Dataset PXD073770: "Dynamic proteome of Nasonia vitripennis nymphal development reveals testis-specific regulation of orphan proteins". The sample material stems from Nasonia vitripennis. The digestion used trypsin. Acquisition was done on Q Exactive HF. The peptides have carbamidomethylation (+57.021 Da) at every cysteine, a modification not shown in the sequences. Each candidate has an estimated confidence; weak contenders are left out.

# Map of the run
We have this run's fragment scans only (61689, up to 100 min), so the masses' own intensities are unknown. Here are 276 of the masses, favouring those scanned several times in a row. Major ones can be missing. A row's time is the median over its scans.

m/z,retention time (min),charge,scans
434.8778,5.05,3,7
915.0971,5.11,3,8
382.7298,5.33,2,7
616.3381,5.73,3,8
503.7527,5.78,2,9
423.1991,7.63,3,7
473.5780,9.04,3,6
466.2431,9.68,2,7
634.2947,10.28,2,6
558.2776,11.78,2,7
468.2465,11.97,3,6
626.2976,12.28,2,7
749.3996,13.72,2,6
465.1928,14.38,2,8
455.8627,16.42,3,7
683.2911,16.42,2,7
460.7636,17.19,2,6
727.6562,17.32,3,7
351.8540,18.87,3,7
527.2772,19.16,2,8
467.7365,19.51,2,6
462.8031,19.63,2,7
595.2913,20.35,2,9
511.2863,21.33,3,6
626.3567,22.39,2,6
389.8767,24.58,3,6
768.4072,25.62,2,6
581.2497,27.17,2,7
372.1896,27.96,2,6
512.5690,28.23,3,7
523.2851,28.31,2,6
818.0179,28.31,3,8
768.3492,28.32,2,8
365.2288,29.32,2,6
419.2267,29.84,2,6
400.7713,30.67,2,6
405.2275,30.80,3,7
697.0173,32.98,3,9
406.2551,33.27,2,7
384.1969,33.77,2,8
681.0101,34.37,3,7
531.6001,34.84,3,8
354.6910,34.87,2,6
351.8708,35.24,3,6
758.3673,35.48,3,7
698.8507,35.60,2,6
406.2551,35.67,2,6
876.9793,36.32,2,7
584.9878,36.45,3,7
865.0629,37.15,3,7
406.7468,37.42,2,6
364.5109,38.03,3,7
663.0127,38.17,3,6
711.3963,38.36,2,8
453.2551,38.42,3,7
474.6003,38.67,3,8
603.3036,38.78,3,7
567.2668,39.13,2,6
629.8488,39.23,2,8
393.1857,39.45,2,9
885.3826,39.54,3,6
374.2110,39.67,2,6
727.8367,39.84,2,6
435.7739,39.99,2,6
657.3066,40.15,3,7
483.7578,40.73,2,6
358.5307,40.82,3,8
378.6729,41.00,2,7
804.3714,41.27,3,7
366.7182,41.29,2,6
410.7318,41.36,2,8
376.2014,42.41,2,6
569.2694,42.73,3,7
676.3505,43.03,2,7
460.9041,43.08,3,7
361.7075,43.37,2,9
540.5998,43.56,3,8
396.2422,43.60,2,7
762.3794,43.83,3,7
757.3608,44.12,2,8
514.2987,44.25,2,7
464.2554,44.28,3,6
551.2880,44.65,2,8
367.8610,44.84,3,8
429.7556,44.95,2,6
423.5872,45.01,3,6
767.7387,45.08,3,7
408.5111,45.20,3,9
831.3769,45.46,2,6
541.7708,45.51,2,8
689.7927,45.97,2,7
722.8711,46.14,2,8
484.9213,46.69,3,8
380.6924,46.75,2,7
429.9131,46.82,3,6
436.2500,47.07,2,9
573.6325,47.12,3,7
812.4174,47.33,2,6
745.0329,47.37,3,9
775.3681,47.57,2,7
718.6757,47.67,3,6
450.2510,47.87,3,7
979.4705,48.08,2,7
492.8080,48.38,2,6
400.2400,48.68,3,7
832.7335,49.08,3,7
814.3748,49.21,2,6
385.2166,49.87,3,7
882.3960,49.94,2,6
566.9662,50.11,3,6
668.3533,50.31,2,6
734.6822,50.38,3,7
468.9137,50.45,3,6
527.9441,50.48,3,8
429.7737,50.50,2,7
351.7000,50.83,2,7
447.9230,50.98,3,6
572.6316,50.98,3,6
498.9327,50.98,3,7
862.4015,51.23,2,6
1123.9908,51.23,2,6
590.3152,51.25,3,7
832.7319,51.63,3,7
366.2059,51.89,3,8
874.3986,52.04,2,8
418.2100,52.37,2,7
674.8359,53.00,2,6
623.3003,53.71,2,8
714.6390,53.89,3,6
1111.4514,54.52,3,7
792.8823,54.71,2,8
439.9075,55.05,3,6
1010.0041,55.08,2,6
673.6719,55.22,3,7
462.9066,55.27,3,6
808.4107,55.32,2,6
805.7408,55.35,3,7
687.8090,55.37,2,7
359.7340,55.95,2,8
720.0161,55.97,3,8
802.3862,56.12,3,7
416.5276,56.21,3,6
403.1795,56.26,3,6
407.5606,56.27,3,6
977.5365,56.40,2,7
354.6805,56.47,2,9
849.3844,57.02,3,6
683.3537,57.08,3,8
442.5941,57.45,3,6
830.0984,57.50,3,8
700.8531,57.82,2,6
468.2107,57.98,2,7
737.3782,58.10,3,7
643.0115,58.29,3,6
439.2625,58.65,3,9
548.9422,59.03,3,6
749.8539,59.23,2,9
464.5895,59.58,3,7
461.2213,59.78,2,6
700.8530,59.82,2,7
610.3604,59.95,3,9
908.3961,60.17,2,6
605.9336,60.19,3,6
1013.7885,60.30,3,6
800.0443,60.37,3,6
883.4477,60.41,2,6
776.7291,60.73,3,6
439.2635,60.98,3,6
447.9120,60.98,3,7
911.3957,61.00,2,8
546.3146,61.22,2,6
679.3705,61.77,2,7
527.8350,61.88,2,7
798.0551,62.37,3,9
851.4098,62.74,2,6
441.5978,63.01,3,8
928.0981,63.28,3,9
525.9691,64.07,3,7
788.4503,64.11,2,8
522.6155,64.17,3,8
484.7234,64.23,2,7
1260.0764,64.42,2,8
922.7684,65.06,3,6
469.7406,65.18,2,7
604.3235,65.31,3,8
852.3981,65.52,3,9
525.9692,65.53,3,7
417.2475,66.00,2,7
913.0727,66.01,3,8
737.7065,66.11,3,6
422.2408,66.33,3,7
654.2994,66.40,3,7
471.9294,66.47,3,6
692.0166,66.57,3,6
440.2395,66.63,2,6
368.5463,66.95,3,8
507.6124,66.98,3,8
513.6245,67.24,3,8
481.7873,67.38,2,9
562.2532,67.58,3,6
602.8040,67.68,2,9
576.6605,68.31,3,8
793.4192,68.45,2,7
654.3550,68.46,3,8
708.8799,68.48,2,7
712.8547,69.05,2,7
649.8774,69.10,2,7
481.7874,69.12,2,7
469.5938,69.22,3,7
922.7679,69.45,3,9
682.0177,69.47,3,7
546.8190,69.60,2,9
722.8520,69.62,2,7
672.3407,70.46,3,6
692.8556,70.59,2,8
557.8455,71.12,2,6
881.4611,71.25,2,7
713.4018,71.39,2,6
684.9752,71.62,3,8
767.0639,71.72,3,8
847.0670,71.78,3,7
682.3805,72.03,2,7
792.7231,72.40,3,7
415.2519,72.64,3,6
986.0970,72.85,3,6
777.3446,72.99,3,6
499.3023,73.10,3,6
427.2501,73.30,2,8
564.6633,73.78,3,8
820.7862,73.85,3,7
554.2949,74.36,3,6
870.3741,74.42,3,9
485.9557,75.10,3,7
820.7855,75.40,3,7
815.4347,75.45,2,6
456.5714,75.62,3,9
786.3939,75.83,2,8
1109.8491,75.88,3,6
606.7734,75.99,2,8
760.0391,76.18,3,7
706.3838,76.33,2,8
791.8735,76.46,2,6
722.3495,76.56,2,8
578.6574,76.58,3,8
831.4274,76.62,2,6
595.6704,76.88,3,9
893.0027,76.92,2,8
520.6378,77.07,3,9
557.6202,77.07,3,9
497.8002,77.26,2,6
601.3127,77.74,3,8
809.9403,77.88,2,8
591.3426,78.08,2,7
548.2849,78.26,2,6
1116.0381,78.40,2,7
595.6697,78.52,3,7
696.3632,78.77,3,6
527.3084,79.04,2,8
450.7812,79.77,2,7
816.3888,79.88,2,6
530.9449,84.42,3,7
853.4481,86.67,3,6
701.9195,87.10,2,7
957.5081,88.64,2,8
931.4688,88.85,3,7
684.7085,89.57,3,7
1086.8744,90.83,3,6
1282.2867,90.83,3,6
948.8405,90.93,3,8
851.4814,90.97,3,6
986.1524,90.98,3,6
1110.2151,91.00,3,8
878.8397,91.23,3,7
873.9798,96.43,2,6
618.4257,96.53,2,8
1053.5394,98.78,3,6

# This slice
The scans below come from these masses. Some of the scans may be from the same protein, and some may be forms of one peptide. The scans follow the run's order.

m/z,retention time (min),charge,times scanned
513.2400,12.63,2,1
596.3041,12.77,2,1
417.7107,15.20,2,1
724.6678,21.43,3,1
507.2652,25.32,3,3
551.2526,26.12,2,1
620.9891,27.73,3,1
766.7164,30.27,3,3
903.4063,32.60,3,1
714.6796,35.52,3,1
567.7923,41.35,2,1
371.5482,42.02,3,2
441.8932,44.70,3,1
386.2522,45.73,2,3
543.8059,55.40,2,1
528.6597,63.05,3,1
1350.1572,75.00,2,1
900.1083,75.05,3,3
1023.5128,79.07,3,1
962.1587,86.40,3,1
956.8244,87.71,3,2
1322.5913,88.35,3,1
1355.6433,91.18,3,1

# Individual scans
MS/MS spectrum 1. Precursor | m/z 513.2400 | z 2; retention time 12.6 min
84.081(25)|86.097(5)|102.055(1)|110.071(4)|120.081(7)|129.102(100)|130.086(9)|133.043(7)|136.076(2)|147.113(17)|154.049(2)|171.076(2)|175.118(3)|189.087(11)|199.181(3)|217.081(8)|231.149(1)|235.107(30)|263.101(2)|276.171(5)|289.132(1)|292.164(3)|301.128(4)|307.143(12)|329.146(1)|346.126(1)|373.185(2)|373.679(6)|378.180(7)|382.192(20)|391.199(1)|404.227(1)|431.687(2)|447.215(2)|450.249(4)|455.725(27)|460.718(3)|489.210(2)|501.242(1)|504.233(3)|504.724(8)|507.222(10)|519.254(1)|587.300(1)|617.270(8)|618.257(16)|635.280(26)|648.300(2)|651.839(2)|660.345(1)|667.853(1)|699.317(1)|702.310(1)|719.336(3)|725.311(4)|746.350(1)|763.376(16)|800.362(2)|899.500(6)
Likeliest peptide: DFKQEACK [99%]
Ions assigned: 147.113 (y1), 307.143 (y2), 378.180 (y3), 507.222 (y4), 635.280 (y5), 763.376 (y6), 382.192 (y6(2+)), 455.725 (y7(2+)), 263.101 (b2), 391.199 (b3), 519.254 (b4), 648.300 (b5), 719.336 (b6), 129.102 (y1-H2O), 130.086 (y1-NH3), 289.132 (y2-H2O), 489.210 (y4-H2O), 617.270 (y5-H2O), 618.257 (y5-NH3), 746.350 (y6-NH3), 373.679 (y6-NH3(2+)), 447.215 (y7-NH3(2+)), 373.185 (b3-H2O), 501.242 (b4-H2O), 702.310 (b6-NH3), 235.107 (a2), 504.233 (precursor-H2O(2+)), 504.724 (precursor-NH3(2+)), 276.171 (int(FK)), 329.146 (int(QEA)), 404.227 (int(FKQ)), 84.081 (Imm-K-NH3), 102.055 (Imm-E), 120.081 (Imm-F), 133.043 (Imm-C(cam))

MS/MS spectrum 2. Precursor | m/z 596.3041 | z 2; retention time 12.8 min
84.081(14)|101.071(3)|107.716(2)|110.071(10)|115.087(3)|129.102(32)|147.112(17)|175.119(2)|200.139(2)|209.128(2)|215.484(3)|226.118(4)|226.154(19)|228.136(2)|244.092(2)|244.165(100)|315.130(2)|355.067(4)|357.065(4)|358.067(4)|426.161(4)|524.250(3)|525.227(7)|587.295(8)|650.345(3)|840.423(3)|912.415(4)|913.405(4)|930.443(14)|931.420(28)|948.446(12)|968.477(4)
Likeliest peptide: QADQVYKDPK [90%]
Ions assigned: 147.112 (y1), 244.165 (y2), 650.345 (y5), 315.130 (b3), 948.446 (b8), 129.102 (y1-H2O), 226.154 (y2-H2O), 426.161 (b4-NH3), 524.250 (b5-H2O), 525.227 (b5-NH3), 931.420 (b8-NH3), 101.071 (a1), 587.295 (precursor-H2O(2+)), 244.092 (int(DQ)), 84.081 (Imm-K-NH3)

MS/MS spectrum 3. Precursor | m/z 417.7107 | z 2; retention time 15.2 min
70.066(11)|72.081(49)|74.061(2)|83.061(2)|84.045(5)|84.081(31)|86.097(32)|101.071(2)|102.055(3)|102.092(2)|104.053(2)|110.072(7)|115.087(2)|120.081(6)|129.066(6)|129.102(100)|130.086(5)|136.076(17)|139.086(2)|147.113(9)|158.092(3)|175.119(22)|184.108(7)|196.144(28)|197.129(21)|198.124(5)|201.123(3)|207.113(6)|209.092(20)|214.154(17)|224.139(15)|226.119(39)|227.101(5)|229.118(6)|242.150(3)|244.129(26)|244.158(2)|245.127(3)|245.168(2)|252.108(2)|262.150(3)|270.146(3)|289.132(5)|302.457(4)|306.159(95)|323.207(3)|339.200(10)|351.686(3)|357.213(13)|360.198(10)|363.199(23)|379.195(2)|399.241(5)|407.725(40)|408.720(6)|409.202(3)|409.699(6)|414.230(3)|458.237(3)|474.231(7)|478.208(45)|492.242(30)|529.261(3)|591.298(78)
Likeliest peptide: DKIGDMR [99%]
Ions assigned: 175.119 (y1), 306.159 (y2), 478.208 (y4), 360.198 (y6(2+)), 244.129 (b2), 357.213 (b3), 414.230 (b4), 529.261 (b5), 158.092 (y1-NH3), 289.132 (y2-NH3), 351.686 (y6-NH3(2+)), 226.119 (b2-H2O), 227.101 (b2-NH3), 339.200 (b3-H2O), 84.081 (Imm-K-NH3), 86.097 (Imm-L/I), 104.053 (Imm-M)

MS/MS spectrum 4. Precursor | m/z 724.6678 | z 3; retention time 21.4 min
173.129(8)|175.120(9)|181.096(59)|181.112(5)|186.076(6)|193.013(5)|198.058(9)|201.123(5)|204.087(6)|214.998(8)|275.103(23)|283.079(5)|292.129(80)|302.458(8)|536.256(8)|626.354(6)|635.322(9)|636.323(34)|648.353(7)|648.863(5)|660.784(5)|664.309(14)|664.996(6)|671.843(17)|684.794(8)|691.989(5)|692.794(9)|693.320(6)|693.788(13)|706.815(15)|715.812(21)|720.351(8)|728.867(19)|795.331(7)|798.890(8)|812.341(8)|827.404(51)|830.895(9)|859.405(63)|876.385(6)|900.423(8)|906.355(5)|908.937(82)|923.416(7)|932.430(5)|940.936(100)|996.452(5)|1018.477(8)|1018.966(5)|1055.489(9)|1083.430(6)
Likeliest peptide: YQYGGM(+15.99)NAGQTGSRPSTPQR [90%]
Ions assigned: 175.120 (y1), 636.323 (y12(2+)), 671.843 (y13(2+)), 728.867 (y14(2+)), 830.895 (y16(2+)), 859.405 (y17(2+)), 940.936 (y18(2+)), 292.129 (b2), 720.351 (y14-NH3(2+)), 798.890 (y16-CH4SO(2+)), 827.404 (y17-CH4SO(2+)), 908.937 (y18-CH4SO(2+)), 932.430 (y18-NH3(2+)), 996.452 (y19-NH3(2+)), 275.103 (b2-NH3)

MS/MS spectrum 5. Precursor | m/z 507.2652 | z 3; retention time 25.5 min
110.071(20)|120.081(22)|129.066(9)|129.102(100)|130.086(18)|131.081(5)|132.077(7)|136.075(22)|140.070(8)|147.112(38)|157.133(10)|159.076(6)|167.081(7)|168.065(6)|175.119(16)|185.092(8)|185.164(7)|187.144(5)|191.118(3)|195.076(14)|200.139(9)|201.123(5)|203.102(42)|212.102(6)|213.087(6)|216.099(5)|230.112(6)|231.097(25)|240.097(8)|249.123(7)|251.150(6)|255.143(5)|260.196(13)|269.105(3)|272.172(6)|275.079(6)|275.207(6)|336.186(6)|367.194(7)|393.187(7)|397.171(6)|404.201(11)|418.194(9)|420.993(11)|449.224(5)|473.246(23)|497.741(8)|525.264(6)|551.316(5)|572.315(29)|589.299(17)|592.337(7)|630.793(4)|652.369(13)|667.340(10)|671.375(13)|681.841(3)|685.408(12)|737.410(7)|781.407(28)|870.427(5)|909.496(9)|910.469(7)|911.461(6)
Likeliest peptide: AGTIHMSHLVSNPR [99%]
Ions assigned: 175.119 (y1), 272.172 (y2), 473.246 (y4), 572.315 (y5), 909.496 (y8), 589.299 (y10(2+)), 129.066 (b2), 230.112 (b3), 418.194 (b8(2+)), 255.143 (y2-NH3), 212.102 (b3-H2O), 110.071 (Imm-H)

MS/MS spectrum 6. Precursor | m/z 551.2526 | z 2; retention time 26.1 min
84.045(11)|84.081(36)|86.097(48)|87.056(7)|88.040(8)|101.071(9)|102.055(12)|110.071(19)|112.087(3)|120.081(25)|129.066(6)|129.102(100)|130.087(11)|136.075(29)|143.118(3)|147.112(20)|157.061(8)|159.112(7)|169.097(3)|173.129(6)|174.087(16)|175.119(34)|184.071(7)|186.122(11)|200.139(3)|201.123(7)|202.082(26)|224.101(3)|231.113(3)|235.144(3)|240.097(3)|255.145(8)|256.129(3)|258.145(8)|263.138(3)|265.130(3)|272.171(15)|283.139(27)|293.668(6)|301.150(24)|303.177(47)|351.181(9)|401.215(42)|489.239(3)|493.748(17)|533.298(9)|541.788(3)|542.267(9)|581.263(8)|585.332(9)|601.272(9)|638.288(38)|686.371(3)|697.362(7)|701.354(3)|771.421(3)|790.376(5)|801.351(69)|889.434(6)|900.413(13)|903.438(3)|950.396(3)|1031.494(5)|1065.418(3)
Likeliest peptide: NSVYGYDQR [99%]
Ions assigned: 175.119 (y1), 303.177 (y2), 581.263 (y4), 638.288 (y5), 801.351 (y6), 900.413 (y7), 202.082 (b2), 301.150 (b3), 184.071 (b2-H2O), 283.139 (b3-H2O), 87.056 (a1), 174.087 (a2), 84.045 (Imm-Q-NH3), 88.040 (Imm-D), 101.071 (Imm-Q), 112.087 (Imm-R-NH3), 136.075 (Imm-Y)

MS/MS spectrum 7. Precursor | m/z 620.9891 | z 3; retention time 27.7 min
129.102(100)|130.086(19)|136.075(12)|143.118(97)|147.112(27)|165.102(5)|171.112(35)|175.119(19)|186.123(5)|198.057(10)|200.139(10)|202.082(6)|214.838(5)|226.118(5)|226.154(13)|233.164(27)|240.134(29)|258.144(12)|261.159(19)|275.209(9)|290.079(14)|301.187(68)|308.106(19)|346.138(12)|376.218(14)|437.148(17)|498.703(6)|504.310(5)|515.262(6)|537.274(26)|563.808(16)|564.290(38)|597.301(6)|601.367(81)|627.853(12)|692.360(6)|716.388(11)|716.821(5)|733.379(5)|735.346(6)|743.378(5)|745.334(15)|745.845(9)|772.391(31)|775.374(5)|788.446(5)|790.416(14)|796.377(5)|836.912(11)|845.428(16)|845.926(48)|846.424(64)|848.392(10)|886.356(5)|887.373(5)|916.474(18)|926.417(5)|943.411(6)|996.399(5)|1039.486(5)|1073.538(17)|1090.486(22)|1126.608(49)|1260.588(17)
Likeliest peptide: AVFCEKPIAEDPKGTAK [99%]
Ions assigned: 147.112 (y1), 376.218 (y4), 504.310 (y5), 601.367 (y6), 301.187 (y6(2+)), 716.388 (y7), 845.428 (y8), 916.474 (y9), 1126.608 (y11), 563.808 (y11(2+)), 627.853 (y12(2+)), 772.391 (y14(2+)), 515.262 (y14(3+)), 845.926 (y15(2+)), 171.112 (b2), 735.346 (b6), 1260.588 (b11), 743.378 (b13(2+)), 129.102 (y1-H2O), 130.086 (y1-NH3), 200.139 (y2-H2O), 836.912 (y15-H2O(2+)), 143.118 (a2), 186.123 (int(KG)), 226.154 (int(KP)), 240.134 (int(EK-H2O)), 258.144 (int(EK)), 290.079 (int(CE)), 308.106 (int(FC)), 437.148 (int(FCE)), 846.424 (y15(2+) 13C)

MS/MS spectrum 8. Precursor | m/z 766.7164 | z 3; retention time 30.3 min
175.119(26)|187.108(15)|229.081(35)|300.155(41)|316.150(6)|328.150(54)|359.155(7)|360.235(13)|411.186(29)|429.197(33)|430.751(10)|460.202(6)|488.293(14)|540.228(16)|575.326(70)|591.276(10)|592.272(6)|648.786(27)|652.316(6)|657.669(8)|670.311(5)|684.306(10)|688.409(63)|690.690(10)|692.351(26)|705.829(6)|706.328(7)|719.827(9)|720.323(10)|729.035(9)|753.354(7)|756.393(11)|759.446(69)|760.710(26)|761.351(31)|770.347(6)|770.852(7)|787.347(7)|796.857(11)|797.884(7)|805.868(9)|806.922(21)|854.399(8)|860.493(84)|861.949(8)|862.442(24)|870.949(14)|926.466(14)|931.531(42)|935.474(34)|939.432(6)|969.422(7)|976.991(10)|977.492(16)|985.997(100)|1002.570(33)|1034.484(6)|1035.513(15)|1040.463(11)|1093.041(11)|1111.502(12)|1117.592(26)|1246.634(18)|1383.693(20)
Likeliest peptide: (+42.01)-ADVTEQTKHEDAATAISQGKR [99%]
Ions assigned: 175.119 (y1), 360.235 (y3), 488.293 (y4), 575.326 (y5), 688.409 (y6), 759.446 (y7), 860.493 (y8), 430.751 (y8(2+)), 931.531 (y9), 1002.570 (y10), 1117.592 (y11), 1246.634 (y12), 1383.693 (y13), 692.351 (y13(2+)), 756.393 (y14(2+)), 806.922 (y15(2+)), 870.949 (y16(2+)), 935.474 (y17(2+)), 985.997 (y18(2+)), 657.669 (y18(3+)), 690.690 (y19(3+)), 1093.041 (y20(2+)), 729.035 (y20(3+)), 229.081 (b2), 328.150 (b3), 429.197 (b4), 787.347 (b7), 591.276 (b10(2+)), 648.786 (b11(2+)), 684.306 (b12(2+)), 719.827 (b13(2+)), 770.347 (b14(2+)), 805.868 (b15(2+)), 861.949 (y16-H2O(2+)), 862.442 (y16-NH3(2+)), 926.466 (y17-H2O(2+)), 976.991 (y18-H2O(2+)), 977.492 (y18-NH3(2+)), 411.186 (b4-H2O), 540.228 (b5-H2O), 1034.484 (b9-H2O), 796.857 (b15-H2O(2+)), 300.155 (a3), 760.710 (precursor-H2O(3+)), 316.150 (int(DVT)), 359.155 (int(TEQ)), 460.202 (int(TEQT)), 720.323 (b13(2+) 13C), 770.852 (b14(2+) 13C)

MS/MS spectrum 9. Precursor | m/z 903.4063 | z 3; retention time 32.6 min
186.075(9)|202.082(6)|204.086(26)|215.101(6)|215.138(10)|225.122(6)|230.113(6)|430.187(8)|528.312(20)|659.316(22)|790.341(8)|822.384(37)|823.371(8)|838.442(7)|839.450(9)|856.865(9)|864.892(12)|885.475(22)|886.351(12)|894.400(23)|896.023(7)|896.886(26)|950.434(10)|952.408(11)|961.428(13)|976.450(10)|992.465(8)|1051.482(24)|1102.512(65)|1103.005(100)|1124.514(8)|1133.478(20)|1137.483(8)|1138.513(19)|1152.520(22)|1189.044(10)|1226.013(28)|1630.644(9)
Likeliest peptide: GVVDATNEQPM(+15.99)HCVTTQYGQNGQR via the M+2 peak [80%]; alternatively GVVDATN(+0.98)EQPM(+15.99)HCVTTQYGQNGQR via the M+1 peak [5%]
Ions assigned, assuming the first: 659.316 (y6), 822.384 (y7), 950.434 (y8), 1051.482 (y9), 1152.520 (y10), 896.886 (y15(2+)), 1226.013 (y21(2+)), 864.892 (y15-CH4SO(2+)), 952.408 (y16-NH3(2+))

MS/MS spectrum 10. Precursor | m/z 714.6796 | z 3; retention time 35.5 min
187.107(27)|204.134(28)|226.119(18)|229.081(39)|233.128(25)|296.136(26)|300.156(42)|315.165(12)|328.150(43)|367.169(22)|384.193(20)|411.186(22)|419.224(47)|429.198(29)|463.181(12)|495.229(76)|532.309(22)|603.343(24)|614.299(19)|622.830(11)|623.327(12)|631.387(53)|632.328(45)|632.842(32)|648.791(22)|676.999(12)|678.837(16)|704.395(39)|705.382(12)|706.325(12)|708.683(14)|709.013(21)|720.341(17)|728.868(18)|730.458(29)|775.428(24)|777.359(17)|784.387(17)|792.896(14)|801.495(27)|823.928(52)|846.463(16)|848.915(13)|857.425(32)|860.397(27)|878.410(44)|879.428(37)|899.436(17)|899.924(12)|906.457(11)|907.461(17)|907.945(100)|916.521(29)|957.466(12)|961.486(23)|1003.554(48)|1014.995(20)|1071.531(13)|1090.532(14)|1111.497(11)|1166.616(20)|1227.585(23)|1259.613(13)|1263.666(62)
Relative to scan 8, the neutral mass is about 156.11 Da lighter. Recurring here: scan 8's b2, b3, b4 and b11(2+). Shifted by that mass: scan 8's y5 to 419.224 (y4 here), y6 to 532.309 (y5 here), y7 to 603.343 (y6 here), y8 to 704.395 (y7 here), y9 to 775.428 (y8 here).
Likeliest peptide: (+42.01)-ADVTEQTKHEDAATAISQGK [99%]
Ions assigned: 204.134 (y2), 419.224 (y4), 532.309 (y5), 603.343 (y6), 704.395 (y7), 775.428 (y8), 846.463 (y9), 961.486 (y10), 1090.532 (y11), 1227.585 (y12), 614.299 (y12(2+)), 728.868 (y14(2+)), 792.896 (y15(2+)), 857.425 (y16(2+)), 907.945 (y17(2+)), 957.466 (y18(2+)), 1014.995 (y19(2+)), 676.999 (y19(3+)), 229.081 (b2), 328.150 (b3), 429.198 (b4), 648.791 (b11(2+)), 187.107 (y2-NH3), 315.165 (y3-NH3), 784.387 (y15-NH3(2+)), 848.915 (y16-NH3(2+)), 899.436 (y17-NH3(2+)), 411.186 (b4-H2O), 300.156 (a3), 708.683 (precursor-H2O(3+)), 709.013 (precursor-NH3(3+))
Probable co-eluting peptide: TGHAQPQGTPYSDAVSQLRK [z=3] - 296.136 (b3), 367.169 (b4), 495.229 (b5), 631.387 (y5), 720.341 (b7), 730.458 (y6), 777.359 (b8), 801.495 (y7), 878.410 (b9), 916.521 (y8), 1003.554 (y9), 1166.616 (y10), 1263.666 (y11)

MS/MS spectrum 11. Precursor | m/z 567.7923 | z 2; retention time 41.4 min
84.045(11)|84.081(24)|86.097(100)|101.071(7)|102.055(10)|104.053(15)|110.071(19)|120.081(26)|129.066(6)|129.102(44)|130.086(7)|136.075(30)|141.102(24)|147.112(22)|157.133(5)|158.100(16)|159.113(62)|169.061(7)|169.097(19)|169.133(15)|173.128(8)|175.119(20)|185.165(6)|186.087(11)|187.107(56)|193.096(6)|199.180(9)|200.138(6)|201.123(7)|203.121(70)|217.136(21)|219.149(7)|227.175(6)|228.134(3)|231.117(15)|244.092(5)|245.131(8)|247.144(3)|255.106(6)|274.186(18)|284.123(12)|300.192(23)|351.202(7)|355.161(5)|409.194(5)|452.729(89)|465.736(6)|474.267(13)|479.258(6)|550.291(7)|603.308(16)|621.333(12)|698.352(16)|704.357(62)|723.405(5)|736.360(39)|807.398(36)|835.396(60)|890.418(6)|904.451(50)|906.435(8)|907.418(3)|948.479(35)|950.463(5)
Likeliest peptide: SVIMTEAEVR [99%]
Ions assigned: 175.119 (y1), 274.186 (y2), 474.267 (y4), 603.308 (y5), 704.357 (y6), 835.396 (y7), 948.479 (y8), 187.107 (b2), 300.192 (b3), 409.194 (y7-H2O(2+)), 465.736 (y8-H2O(2+)), 169.097 (b2-H2O), 159.113 (a2), 84.045 (Imm-E-H2O), 86.097 (Imm-L/I), 102.055 (Imm-E), 104.053 (Imm-M)

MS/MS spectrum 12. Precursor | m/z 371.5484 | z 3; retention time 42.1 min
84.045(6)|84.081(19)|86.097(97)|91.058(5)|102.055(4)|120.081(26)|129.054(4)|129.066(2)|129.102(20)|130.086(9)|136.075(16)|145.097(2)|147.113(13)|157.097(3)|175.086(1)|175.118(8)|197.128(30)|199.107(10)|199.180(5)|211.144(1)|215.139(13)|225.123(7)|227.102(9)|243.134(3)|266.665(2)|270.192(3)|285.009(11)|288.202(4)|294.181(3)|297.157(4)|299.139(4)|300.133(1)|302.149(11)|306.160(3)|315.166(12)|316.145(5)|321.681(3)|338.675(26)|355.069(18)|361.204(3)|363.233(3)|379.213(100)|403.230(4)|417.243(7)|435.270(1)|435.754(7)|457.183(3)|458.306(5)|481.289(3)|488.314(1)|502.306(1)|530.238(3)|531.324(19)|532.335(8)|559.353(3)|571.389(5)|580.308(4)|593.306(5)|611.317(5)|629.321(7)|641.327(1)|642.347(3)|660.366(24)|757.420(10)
Likeliest peptide: ELLPEIRDK [99%]
Ions assigned: 147.113 (y1), 531.324 (y4), 660.366 (y5), 757.420 (y6), 379.213 (y6(2+)), 435.754 (y7(2+)), 243.134 (b2), 129.102 (y1-H2O), 130.086 (y1-NH3), 321.681 (y5-H2O(2+)), 225.123 (b2-H2O), 417.243 (b7-H2O(2+)), 102.055 (a1), 215.139 (a2), 199.107 (int(PE-CO)), 211.144 (int(LP)), 227.102 (int(PE)), 270.192 (int(IR)), 611.317 (int(PEIRD)), 84.045 (Imm-E-H2O), 84.081 (Imm-K-NH3), 86.097 (Imm-L/I)

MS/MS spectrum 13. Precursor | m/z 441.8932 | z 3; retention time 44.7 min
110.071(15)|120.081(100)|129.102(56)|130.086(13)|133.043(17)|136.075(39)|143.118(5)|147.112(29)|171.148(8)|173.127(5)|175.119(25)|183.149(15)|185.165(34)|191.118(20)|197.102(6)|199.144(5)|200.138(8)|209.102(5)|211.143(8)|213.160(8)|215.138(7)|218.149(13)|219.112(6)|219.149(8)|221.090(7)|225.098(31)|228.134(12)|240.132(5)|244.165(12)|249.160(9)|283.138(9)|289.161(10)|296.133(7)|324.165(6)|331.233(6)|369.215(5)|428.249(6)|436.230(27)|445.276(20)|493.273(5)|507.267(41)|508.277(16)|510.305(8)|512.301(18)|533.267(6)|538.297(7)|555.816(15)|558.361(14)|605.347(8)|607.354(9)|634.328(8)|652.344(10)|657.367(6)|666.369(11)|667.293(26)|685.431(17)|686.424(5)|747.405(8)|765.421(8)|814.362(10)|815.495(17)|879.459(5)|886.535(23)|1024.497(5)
Likeliest peptide: NGKPLFCAFNR [99%]
Ions assigned: 175.119 (y1), 289.161 (y2), 436.230 (y3), 507.267 (y4), 667.293 (y5), 814.362 (y6), 1024.497 (y8), 510.305 (b5), 657.367 (b6), 283.138 (b3-NH3), 493.273 (b5-NH3), 120.081 (Imm-F), 133.043 (Imm-C(cam))
Probable co-eluting peptide: LVSHAGSLINLAK [z=3] - 147.112 (y1), 213.160 (b2), 218.149 (y2), 331.233 (y3), 445.276 (y4), 558.361 (y5), 765.421 (b8), 815.495 (y8), 886.535 (y9)

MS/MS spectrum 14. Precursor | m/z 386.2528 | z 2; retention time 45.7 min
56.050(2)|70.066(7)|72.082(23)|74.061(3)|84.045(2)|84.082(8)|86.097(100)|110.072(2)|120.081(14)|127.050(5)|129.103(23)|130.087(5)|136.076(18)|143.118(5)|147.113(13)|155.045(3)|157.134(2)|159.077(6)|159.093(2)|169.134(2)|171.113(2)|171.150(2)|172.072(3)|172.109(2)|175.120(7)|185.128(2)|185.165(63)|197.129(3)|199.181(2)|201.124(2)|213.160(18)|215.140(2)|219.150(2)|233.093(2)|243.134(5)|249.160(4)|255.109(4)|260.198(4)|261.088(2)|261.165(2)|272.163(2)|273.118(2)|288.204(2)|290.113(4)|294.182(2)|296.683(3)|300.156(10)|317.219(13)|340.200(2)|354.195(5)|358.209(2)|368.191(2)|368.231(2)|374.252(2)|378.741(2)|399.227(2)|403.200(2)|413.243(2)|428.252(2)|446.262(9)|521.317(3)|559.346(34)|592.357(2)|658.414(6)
Likeliest peptide: LVIEGIK [95%]
Ions assigned: 147.113 (y1), 260.198 (y2), 317.219 (y3), 446.262 (y4), 559.346 (y5), 658.414 (y6), 213.160 (b2), 129.103 (y1-H2O), 130.087 (y1-NH3), 428.252 (y4-H2O), 185.165 (a2), 143.118 (int(GI-CO)), 171.113 (int(GI)), 215.140 (int(IE-CO)), 243.134 (int(IE)), 300.156 (int(IEG)), 399.227 (int(VIEG)), 413.243 (int(IEGI)), 72.082 (Imm-V), 84.045 (Imm-E-H2O), 84.082 (Imm-K-NH3), 86.097 (Imm-L/I)

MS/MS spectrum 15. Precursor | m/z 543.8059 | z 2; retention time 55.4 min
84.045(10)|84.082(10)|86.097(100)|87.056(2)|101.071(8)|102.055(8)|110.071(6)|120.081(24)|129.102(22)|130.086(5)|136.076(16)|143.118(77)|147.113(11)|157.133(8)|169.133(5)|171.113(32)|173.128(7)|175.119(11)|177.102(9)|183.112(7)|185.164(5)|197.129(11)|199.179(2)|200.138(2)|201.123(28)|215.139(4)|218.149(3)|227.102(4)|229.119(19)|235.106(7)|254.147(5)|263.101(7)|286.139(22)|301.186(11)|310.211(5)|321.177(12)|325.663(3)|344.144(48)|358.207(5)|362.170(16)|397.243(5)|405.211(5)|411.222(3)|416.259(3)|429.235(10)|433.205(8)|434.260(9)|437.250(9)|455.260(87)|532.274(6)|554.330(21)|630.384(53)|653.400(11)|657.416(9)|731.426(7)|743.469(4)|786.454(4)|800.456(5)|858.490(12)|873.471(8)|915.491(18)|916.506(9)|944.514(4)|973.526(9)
Likeliest peptide: LDDIPVISSK [98%]
Ions assigned: 147.113 (y1), 321.177 (y3), 434.260 (y4), 630.384 (y6), 743.469 (y7), 858.490 (y8), 973.526 (y9), 229.119 (b2), 344.144 (b3), 129.102 (y1-H2O), 130.086 (y1-NH3), 201.123 (a2), 310.211 (int(IPV)), 397.243 (int(PVIS)), 84.082 (Imm-K-NH3), 86.097 (Imm-L/I)
Probable co-eluting peptide: AVDFVVPGPGK [z=2] - 171.113 (b2), 286.139 (b3), 301.186 (y3), 358.207 (y4), 455.260 (y5), 532.274 (b5), 554.330 (y6), 653.400 (y7), 915.491 (y9)

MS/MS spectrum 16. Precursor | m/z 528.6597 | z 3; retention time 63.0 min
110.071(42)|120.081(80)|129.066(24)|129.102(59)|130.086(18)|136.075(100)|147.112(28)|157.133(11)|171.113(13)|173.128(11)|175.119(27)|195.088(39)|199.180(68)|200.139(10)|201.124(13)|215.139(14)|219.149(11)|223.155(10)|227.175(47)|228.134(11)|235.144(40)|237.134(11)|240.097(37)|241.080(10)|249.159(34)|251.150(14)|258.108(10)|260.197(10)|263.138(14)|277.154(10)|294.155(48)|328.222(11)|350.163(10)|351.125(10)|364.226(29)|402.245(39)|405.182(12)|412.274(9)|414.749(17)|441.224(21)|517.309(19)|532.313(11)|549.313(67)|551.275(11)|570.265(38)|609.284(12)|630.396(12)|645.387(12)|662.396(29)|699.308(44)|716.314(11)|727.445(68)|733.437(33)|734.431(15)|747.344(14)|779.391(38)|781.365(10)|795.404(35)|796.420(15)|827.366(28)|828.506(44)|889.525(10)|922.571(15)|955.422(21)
Likeliest peptide: KKEPVIGVAIFGLGR [99%]
Ions assigned: 175.119 (y1), 402.245 (y4), 549.313 (y5), 662.396 (y6), 733.437 (y7), 889.525 (y9), 129.102 (b2(2+)), 922.571 (b9), 228.134 (int(GVA)), 120.081 (Imm-F)
Probable co-eluting peptide: LITPLTLQR [z=2] - 227.175 (b2), 328.222 (b3), 517.309 (y4), 630.396 (y5), 727.445 (y6)

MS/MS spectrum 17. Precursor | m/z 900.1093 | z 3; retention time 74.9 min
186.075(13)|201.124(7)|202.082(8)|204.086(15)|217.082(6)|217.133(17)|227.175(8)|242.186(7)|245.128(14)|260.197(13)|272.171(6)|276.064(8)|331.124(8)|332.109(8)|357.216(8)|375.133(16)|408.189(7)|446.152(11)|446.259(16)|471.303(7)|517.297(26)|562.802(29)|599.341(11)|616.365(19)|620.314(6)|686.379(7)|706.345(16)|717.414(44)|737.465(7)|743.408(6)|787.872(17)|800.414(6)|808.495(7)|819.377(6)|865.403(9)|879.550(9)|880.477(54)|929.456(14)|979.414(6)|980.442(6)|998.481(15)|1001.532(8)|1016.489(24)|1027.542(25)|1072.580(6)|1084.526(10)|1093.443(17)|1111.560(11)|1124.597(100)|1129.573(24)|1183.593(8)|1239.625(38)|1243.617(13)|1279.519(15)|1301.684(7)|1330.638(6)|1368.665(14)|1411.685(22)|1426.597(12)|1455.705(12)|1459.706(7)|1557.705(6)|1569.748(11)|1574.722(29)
Likeliest peptide: IKDLESGGESINSEDPFYTVAGEIK [99%]
Ions assigned: 260.197 (y2), 446.259 (y4), 517.297 (y5), 616.365 (y6), 717.414 (y7), 880.477 (y8), 1027.542 (y9), 1124.597 (y10), 562.802 (y10(2+)), 1239.625 (y11), 620.314 (y11(2+)), 1368.665 (y12), 1455.705 (y13), 1569.748 (y14), 242.186 (b2), 357.216 (b3), 599.341 (b5), 686.379 (b6), 800.414 (b8), 929.456 (b9), 1016.489 (b10), 1129.573 (b11), 1243.617 (b12), 1330.638 (b13), 1574.722 (b15), 998.481 (b10-H2O), 1111.560 (b11-H2O), 1557.705 (b15-NH3), 201.124 (int(SI)), 202.082 (int(NS)), 217.082 (int(ES)), 217.133 (int(PF-CO)), 245.128 (int(PF)), 331.124 (int(NSE)), 332.109 (int(SED)), 408.189 (int(PFY)), 446.152 (int(NSED))
Probable co-eluting peptide: CDVFWNCWNGEASR [z=2] - 276.064 (b2), 375.133 (b3), 819.377 (y7), 1093.443 (y9), 1279.519 (y10), 1426.597 (y11)

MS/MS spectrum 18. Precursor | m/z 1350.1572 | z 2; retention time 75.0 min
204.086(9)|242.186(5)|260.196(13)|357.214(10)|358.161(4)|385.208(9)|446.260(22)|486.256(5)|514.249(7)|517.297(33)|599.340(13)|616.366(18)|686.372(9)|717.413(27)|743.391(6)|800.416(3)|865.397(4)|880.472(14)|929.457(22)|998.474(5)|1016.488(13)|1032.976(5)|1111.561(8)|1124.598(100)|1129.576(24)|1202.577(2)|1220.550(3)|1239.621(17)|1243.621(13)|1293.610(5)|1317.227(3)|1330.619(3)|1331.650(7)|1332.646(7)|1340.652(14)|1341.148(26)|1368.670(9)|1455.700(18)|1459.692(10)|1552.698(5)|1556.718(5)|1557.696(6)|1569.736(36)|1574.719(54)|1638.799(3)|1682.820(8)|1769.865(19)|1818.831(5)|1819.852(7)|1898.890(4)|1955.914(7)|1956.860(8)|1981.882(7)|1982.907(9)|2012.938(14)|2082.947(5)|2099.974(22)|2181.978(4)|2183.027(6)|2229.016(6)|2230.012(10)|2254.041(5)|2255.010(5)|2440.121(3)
Likeliest peptide: IKDLESGGESINSEDPFYTVAGEIK via the M+1 peak [99%]
Ions assigned: 260.196 (y2), 446.260 (y4), 517.297 (y5), 616.366 (y6), 717.413 (y7), 880.472 (y8), 1124.598 (y10), 1239.621 (y11), 1368.670 (y12), 1455.700 (y13), 1569.736 (y14), 1682.820 (y15), 1769.865 (y16), 1898.890 (y17), 1955.914 (y18), 2012.938 (y19), 2099.974 (y20), 2229.016 (y21), 242.186 (b2), 357.214 (b3), 599.340 (b5), 686.372 (b6), 743.391 (b7), 800.416 (b8), 929.457 (b9), 1016.488 (b10), 1129.576 (b11), 1243.621 (b12), 1459.692 (b14), 1574.719 (b15), 1818.831 (b17), 1981.882 (b18), 2082.947 (b19), 1552.698 (y14-NH3), 2440.121 (y23-NH3), 1220.550 (y23-NH3(2+)), 998.474 (b10-H2O), 1111.561 (b11-H2O), 1556.718 (b15-H2O), 1557.696 (b15-NH3), 1032.976 (b19-H2O(2+)), 1340.652 (precursor-H2O(2+)), 1341.148 (precursor-NH3(2+)), 358.161 (int(DLE)), 486.256 (int(KDLE)), 2230.012 (y21 13C)

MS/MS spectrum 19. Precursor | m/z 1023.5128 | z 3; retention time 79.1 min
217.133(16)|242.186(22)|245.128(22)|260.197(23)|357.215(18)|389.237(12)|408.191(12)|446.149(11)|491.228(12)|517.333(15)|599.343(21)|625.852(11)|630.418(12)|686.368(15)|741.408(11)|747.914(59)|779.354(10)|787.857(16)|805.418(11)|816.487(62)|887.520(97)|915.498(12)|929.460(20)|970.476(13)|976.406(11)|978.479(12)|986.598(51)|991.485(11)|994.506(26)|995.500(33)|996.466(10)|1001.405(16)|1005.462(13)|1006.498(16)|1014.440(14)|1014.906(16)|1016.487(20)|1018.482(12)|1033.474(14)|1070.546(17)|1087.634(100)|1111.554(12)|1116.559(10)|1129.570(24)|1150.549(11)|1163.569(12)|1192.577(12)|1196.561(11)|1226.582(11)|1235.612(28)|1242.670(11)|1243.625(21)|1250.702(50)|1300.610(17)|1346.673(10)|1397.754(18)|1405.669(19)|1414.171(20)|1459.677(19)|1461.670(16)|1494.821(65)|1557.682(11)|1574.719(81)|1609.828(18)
Relative to scan 17, the neutral mass is about 370.21 Da heavier. Shared peaks include scan 17's b5, b6, b9, b10, b11, b12, b15 and y2. Shifted by that mass: scan 17's y4 to 816.487 (y7 here), y5 to 887.520 (y8 here), y6 to 986.598 (y9 here), y7 to 1087.634 (y10 here), y8 to 1250.702 (y11 here).
Likeliest peptide: IKDLESGGESINSEDPFYTVAGEIKELK [99%]
Ions assigned: 260.197 (y2), 389.237 (y3), 517.333 (y4), 630.418 (y5), 816.487 (y7), 887.520 (y8), 986.598 (y9), 1087.634 (y10), 1250.702 (y11), 625.852 (y11(2+)), 1397.754 (y12), 1494.821 (y13), 747.914 (y13(2+)), 1609.828 (y14), 805.418 (y14(2+)), 970.476 (y17(2+)), 1070.546 (y19(2+)), 1163.569 (y21(2+)), 1235.612 (y23(2+)), 1414.171 (y26(2+)), 242.186 (b2), 357.215 (b3), 599.343 (b5), 686.368 (b6), 929.460 (b9), 1016.487 (b10), 1129.570 (b11), 1243.625 (b12), 1459.677 (b14), 1574.719 (b15), 787.857 (b15(2+)), 1405.669 (y26-NH3(2+)), 1111.554 (b11-H2O), 1226.582 (b12-NH3), 1557.682 (b15-NH3), 779.354 (b15-NH3(2+)), 1033.474 (b19-NH3(2+)), 217.133 (int(PF-CO)), 245.128 (int(PF)), 408.191 (int(PFY)), 446.149 (int(NSED))

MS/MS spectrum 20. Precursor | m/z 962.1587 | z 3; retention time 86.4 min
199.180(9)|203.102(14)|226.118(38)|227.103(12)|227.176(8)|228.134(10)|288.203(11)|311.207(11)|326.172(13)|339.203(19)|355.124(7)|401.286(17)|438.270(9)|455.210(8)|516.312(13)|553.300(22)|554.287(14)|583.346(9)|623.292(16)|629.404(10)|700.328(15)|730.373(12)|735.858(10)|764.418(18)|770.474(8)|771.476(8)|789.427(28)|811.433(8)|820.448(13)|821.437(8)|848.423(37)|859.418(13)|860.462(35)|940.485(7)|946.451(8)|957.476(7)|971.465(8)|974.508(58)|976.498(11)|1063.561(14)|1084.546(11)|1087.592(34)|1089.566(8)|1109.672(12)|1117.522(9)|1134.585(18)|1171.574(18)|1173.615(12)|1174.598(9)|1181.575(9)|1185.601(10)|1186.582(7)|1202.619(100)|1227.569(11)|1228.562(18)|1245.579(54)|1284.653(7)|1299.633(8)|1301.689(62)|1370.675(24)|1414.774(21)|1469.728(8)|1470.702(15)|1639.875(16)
Likeliest peptide: LLGEVAM(+15.99)ESGNQPGALVDLNACLDLLR [99%]
Ions assigned: 288.203 (y2), 401.286 (y3), 516.312 (y4), 629.404 (y5), 789.427 (y6), 860.462 (y7), 974.508 (y8), 1087.592 (y9), 1202.619 (y10), 1301.689 (y11), 1414.774 (y12), 1639.875 (y15), 820.448 (y15(2+)), 227.176 (b2), 583.346 (b6), 730.373 (b7), 859.418 (b8), 946.451 (b9), 1117.522 (b11), 1245.579 (b12), 1470.702 (b15), 957.476 (y8-NH3), 1185.601 (y10-NH3), 1284.653 (y11-NH3), 811.433 (y15-H2O(2+)), 1181.575 (b12-CH4SO), 1227.569 (b12-H2O), 1228.562 (b12-NH3), 199.180 (a2), 226.118 (int(QP)), 228.134 (int(LN)), 339.203 (int(PGAL)), 438.270 (int(PGALV)), 553.300 (int(PGALVD))

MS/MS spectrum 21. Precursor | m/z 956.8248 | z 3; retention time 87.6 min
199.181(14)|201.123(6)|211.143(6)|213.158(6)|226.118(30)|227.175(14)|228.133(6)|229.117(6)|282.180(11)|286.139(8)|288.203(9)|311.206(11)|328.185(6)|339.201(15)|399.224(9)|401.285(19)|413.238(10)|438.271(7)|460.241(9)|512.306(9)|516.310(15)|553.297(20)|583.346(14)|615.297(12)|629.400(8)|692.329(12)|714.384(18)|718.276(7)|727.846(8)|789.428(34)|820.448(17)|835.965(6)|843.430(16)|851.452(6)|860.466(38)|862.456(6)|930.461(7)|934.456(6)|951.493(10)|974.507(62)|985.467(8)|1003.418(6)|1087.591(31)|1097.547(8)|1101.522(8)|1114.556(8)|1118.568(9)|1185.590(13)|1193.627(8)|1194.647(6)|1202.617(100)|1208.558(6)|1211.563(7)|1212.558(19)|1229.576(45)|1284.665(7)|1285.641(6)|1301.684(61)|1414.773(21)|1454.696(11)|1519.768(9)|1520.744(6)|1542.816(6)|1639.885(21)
Compared with scan 20, this peptide measures about 16.00 Da lighter. Recurring here: that scan's y7, y8, y9, y10, y11, y12, y15 and y15(2+). Shifted by that mass: that scan's b7 to 714.384, b8 to 843.430, b9 to 930.461, b11 to 1101.522, b12 to 1229.576.
Likeliest peptide: LLGEVAMESGNQPGALVDLNACLDLLR [99%]
Ions assigned: 288.203 (y2), 401.285 (y3), 516.310 (y4), 629.400 (y5), 789.428 (y6), 860.466 (y7), 974.507 (y8), 1087.591 (y9), 1202.617 (y10), 1301.684 (y11), 1414.773 (y12), 1542.816 (y14), 1639.885 (y15), 820.448 (y15(2+)), 227.175 (b2), 413.238 (b4), 512.306 (b5), 583.346 (b6), 714.384 (b7), 843.430 (b8), 930.461 (b9), 1101.522 (b11), 1229.576 (b12), 1454.696 (b15), 1185.590 (y10-NH3), 1284.665 (y11-NH3), 1211.563 (b12-H2O), 1212.558 (b12-NH3), 199.181 (a2), 201.123 (int(EV-CO)), 213.158 (int(LV)), 226.118 (int(QP)), 228.133 (int(LN)), 229.117 (int(EV)), 286.139 (int(GEV)), 328.185 (int(LVD)), 339.201 (int(PGAL)), 399.224 (int(LGEV)), 438.271 (int(PGALV)), 553.297 (int(PGALVD))

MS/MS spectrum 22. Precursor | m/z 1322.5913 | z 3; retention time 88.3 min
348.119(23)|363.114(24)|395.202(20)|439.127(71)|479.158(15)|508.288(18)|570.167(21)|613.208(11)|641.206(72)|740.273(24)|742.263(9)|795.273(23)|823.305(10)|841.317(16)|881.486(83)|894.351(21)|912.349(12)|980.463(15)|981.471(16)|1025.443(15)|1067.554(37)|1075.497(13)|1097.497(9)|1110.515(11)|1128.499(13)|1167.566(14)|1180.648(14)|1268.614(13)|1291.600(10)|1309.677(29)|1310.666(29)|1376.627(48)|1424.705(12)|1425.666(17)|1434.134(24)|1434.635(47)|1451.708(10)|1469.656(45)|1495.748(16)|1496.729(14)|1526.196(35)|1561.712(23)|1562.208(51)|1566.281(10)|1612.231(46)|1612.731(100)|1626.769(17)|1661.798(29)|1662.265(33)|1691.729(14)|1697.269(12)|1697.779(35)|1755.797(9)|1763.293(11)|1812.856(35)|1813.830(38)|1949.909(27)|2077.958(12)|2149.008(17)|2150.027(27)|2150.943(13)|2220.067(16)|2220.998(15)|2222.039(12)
Likeliest peptide: DYCMAVTALADGCAMLAAQHGEMADELGEPYLLYGR via the M+3 peak [98%]
Ions assigned: 395.202 (y3), 508.288 (y4), 881.486 (y7), 1067.554 (y9), 1180.648 (y10), 1309.677 (y11), 1424.705 (y12), 1495.748 (y13), 1626.769 (y14), 1755.797 (y15), 1812.856 (y16), 1949.909 (y17), 2077.958 (y18), 2149.008 (y19), 2220.067 (y20), 1110.515 (y20(2+)), 1376.627 (y25(2+)), 1434.134 (y26(2+)), 1469.656 (y27(2+)), 1526.196 (y28(2+)), 1561.712 (y29(2+)), 1612.231 (y30(2+)), 1661.798 (y31(2+)), 1697.269 (y32(2+)), 439.127 (b3), 570.167 (b4), 641.206 (b5), 740.273 (b6), 841.317 (b7), 912.349 (b8), 1025.443 (b9), 2150.943 (b20), 823.305 (b7-H2O), 894.351 (b8-H2O), 613.208 (a5), 363.114 (int(CMA)), 1434.635 (y26(2+) 13C), 1562.208 (y29(2+) 13C), 1612.731 (y30(2+) 13C), 1697.779 (y32(2+) 13C), 2150.027 (y19 13C)

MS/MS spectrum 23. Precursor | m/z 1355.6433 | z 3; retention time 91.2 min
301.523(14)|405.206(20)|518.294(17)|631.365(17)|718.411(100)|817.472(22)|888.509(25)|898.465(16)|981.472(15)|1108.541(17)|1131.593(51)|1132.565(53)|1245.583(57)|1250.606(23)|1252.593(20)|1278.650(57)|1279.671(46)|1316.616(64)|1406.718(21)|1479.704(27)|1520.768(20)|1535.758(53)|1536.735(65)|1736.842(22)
Likeliest peptide: TMAETHYQLGLAYSLGNEFDSSIEQFNEAVSLLETR via the M+1 peak [50%]; alternatively TMAETHYQLGLAYSLGN(+0.98)EFDSSIEQFNEAVSLLETR [40%]
Ions assigned, assuming the first: 405.206 (y3), 518.294 (y4), 631.365 (y5), 718.411 (y6), 817.472 (y7), 888.509 (y8), 1131.593 (y10), 1278.650 (y11), 1406.718 (y12), 1535.758 (y13), 1245.583 (b11), 1316.616 (b12), 1479.704 (b13), 1736.842 (b16)

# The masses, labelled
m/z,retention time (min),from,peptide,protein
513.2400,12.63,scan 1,DFKQEACK,Tetratricopeptide SHNi-TPR domain-containing protein (A0A7M7GFB5)
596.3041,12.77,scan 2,QADQVYKDPK,Inositol 2-dehydrogenase (A0A7M7HEE9)
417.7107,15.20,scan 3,DKIGDMR,Tetratricopeptide SHNi-TPR domain-containing protein (A0A7M7GFB5)
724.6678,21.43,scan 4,YQYGGM(+15.99)NAGQTGSRPSTPQR,Serine/threonine-protein phosphatase (A0A7M7QI23)
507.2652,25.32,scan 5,AGTIHMSHLVSNPR,Inositol 2-dehydrogenase (A0A7M7HEE9)
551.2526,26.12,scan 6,NSVYGYDQR,Inositol 2-dehydrogenase (A0A7M7HEE9)
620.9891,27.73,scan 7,AVFCEKPIAEDPKGTAK,Inositol 2-dehydrogenase (A0A7M7HEE9)
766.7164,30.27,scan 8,(+42.01)-ADVTEQTKHEDAATAISQGKR,Tetratricopeptide SHNi-TPR domain-containing protein (A0A7M7GFB5)
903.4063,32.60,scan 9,GVVDATNEQPM(+15.99)HCVTTQYGQNGQR via the M+2 peak (uncertain),Inositol 2-dehydrogenase (A0A7M7HEE9)
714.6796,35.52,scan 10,(+42.01)-ADVTEQTKHEDAATAISQGK,Tetratricopeptide SHNi-TPR domain-containing protein (A0A7M7GFB5)
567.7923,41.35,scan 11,SVIMTEAEVR,Serine/threonine-protein phosphatase (A0A7M7QI23)
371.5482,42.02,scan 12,ELLPEIRDK,Tetratricopeptide SHNi-TPR domain-containing protein (A0A7M7GFB5)
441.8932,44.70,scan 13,NGKPLFCAFNR,Inositol 2-dehydrogenase (A0A7M7HEE9)
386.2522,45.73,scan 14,LVIEGIK,Tetratricopeptide SHNi-TPR domain-containing protein (A0A7M7GFB5)
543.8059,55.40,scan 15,LDDIPVISSK,Inositol 2-dehydrogenase (A0A7M7HEE9)
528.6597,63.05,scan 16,KKEPVIGVAIFGLGR,Inositol 2-dehydrogenase (A0A7M7HEE9)
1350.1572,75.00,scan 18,IKDLESGGESINSEDPFYTVAGEIK via the M+1 peak,Tetratricopeptide SHNi-TPR domain-containing protein (A0A7M7GFB5)
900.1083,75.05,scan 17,IKDLESGGESINSEDPFYTVAGEIK,Tetratricopeptide SHNi-TPR domain-containing protein (A0A7M7GFB5)
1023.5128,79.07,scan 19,IKDLESGGESINSEDPFYTVAGEIKELK,Tetratricopeptide SHNi-TPR domain-containing protein (A0A7M7GFB5)
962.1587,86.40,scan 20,LLGEVAM(+15.99)ESGNQPGALVDLNACLDLLR,Tetratricopeptide SHNi-TPR domain-containing protein (A0A7M7GFB5)
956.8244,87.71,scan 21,LLGEVAMESGNQPGALVDLNACLDLLR,Tetratricopeptide SHNi-TPR domain-containing protein (A0A7M7GFB5)
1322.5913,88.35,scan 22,DYCMAVTALADGCAMLAAQHGEMADELGEPYLLYGR via the M+3 peak,Tetratricopeptide SHNi-TPR domain-containing protein (A0A7M7GFB5)
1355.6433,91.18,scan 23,TMAETHYQLGLAYSLGNEFDSSIEQFNEAVSLLETR via the M+1 peak (uncertain),Tetratricopeptide SHNi-TPR domain-containing protein (A0A7M7GFB5)

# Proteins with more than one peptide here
- Scans 1, 3, 8, 10, 12, 14, 17, 18, 19, 20, 21, 22 and 23: 11 peptides of Tetratricopeptide SHNi-TPR domain-containing protein (100121842, A0A7M7GFB5). These scans cover residues 2-22, 28-63, 241-267 and 276-368 of its 441 residues.
- Scans 2, 5, 6, 7, 9, 13, 15 and 16: 8 peptides of Inositol 2-dehydrogenase (100120331, A0A7M7HEE9). These scans cover residues 40-68, 91-110, 136-152, 160-170, 277-285 and 293-316 of its 389 residues.
- Scans 4 and 11: 2 peptides of Serine/threonine-protein phosphatase (100120879, A0A7M7QI23). These scans cover residues 57-66 and 335-354 of its 360 residues.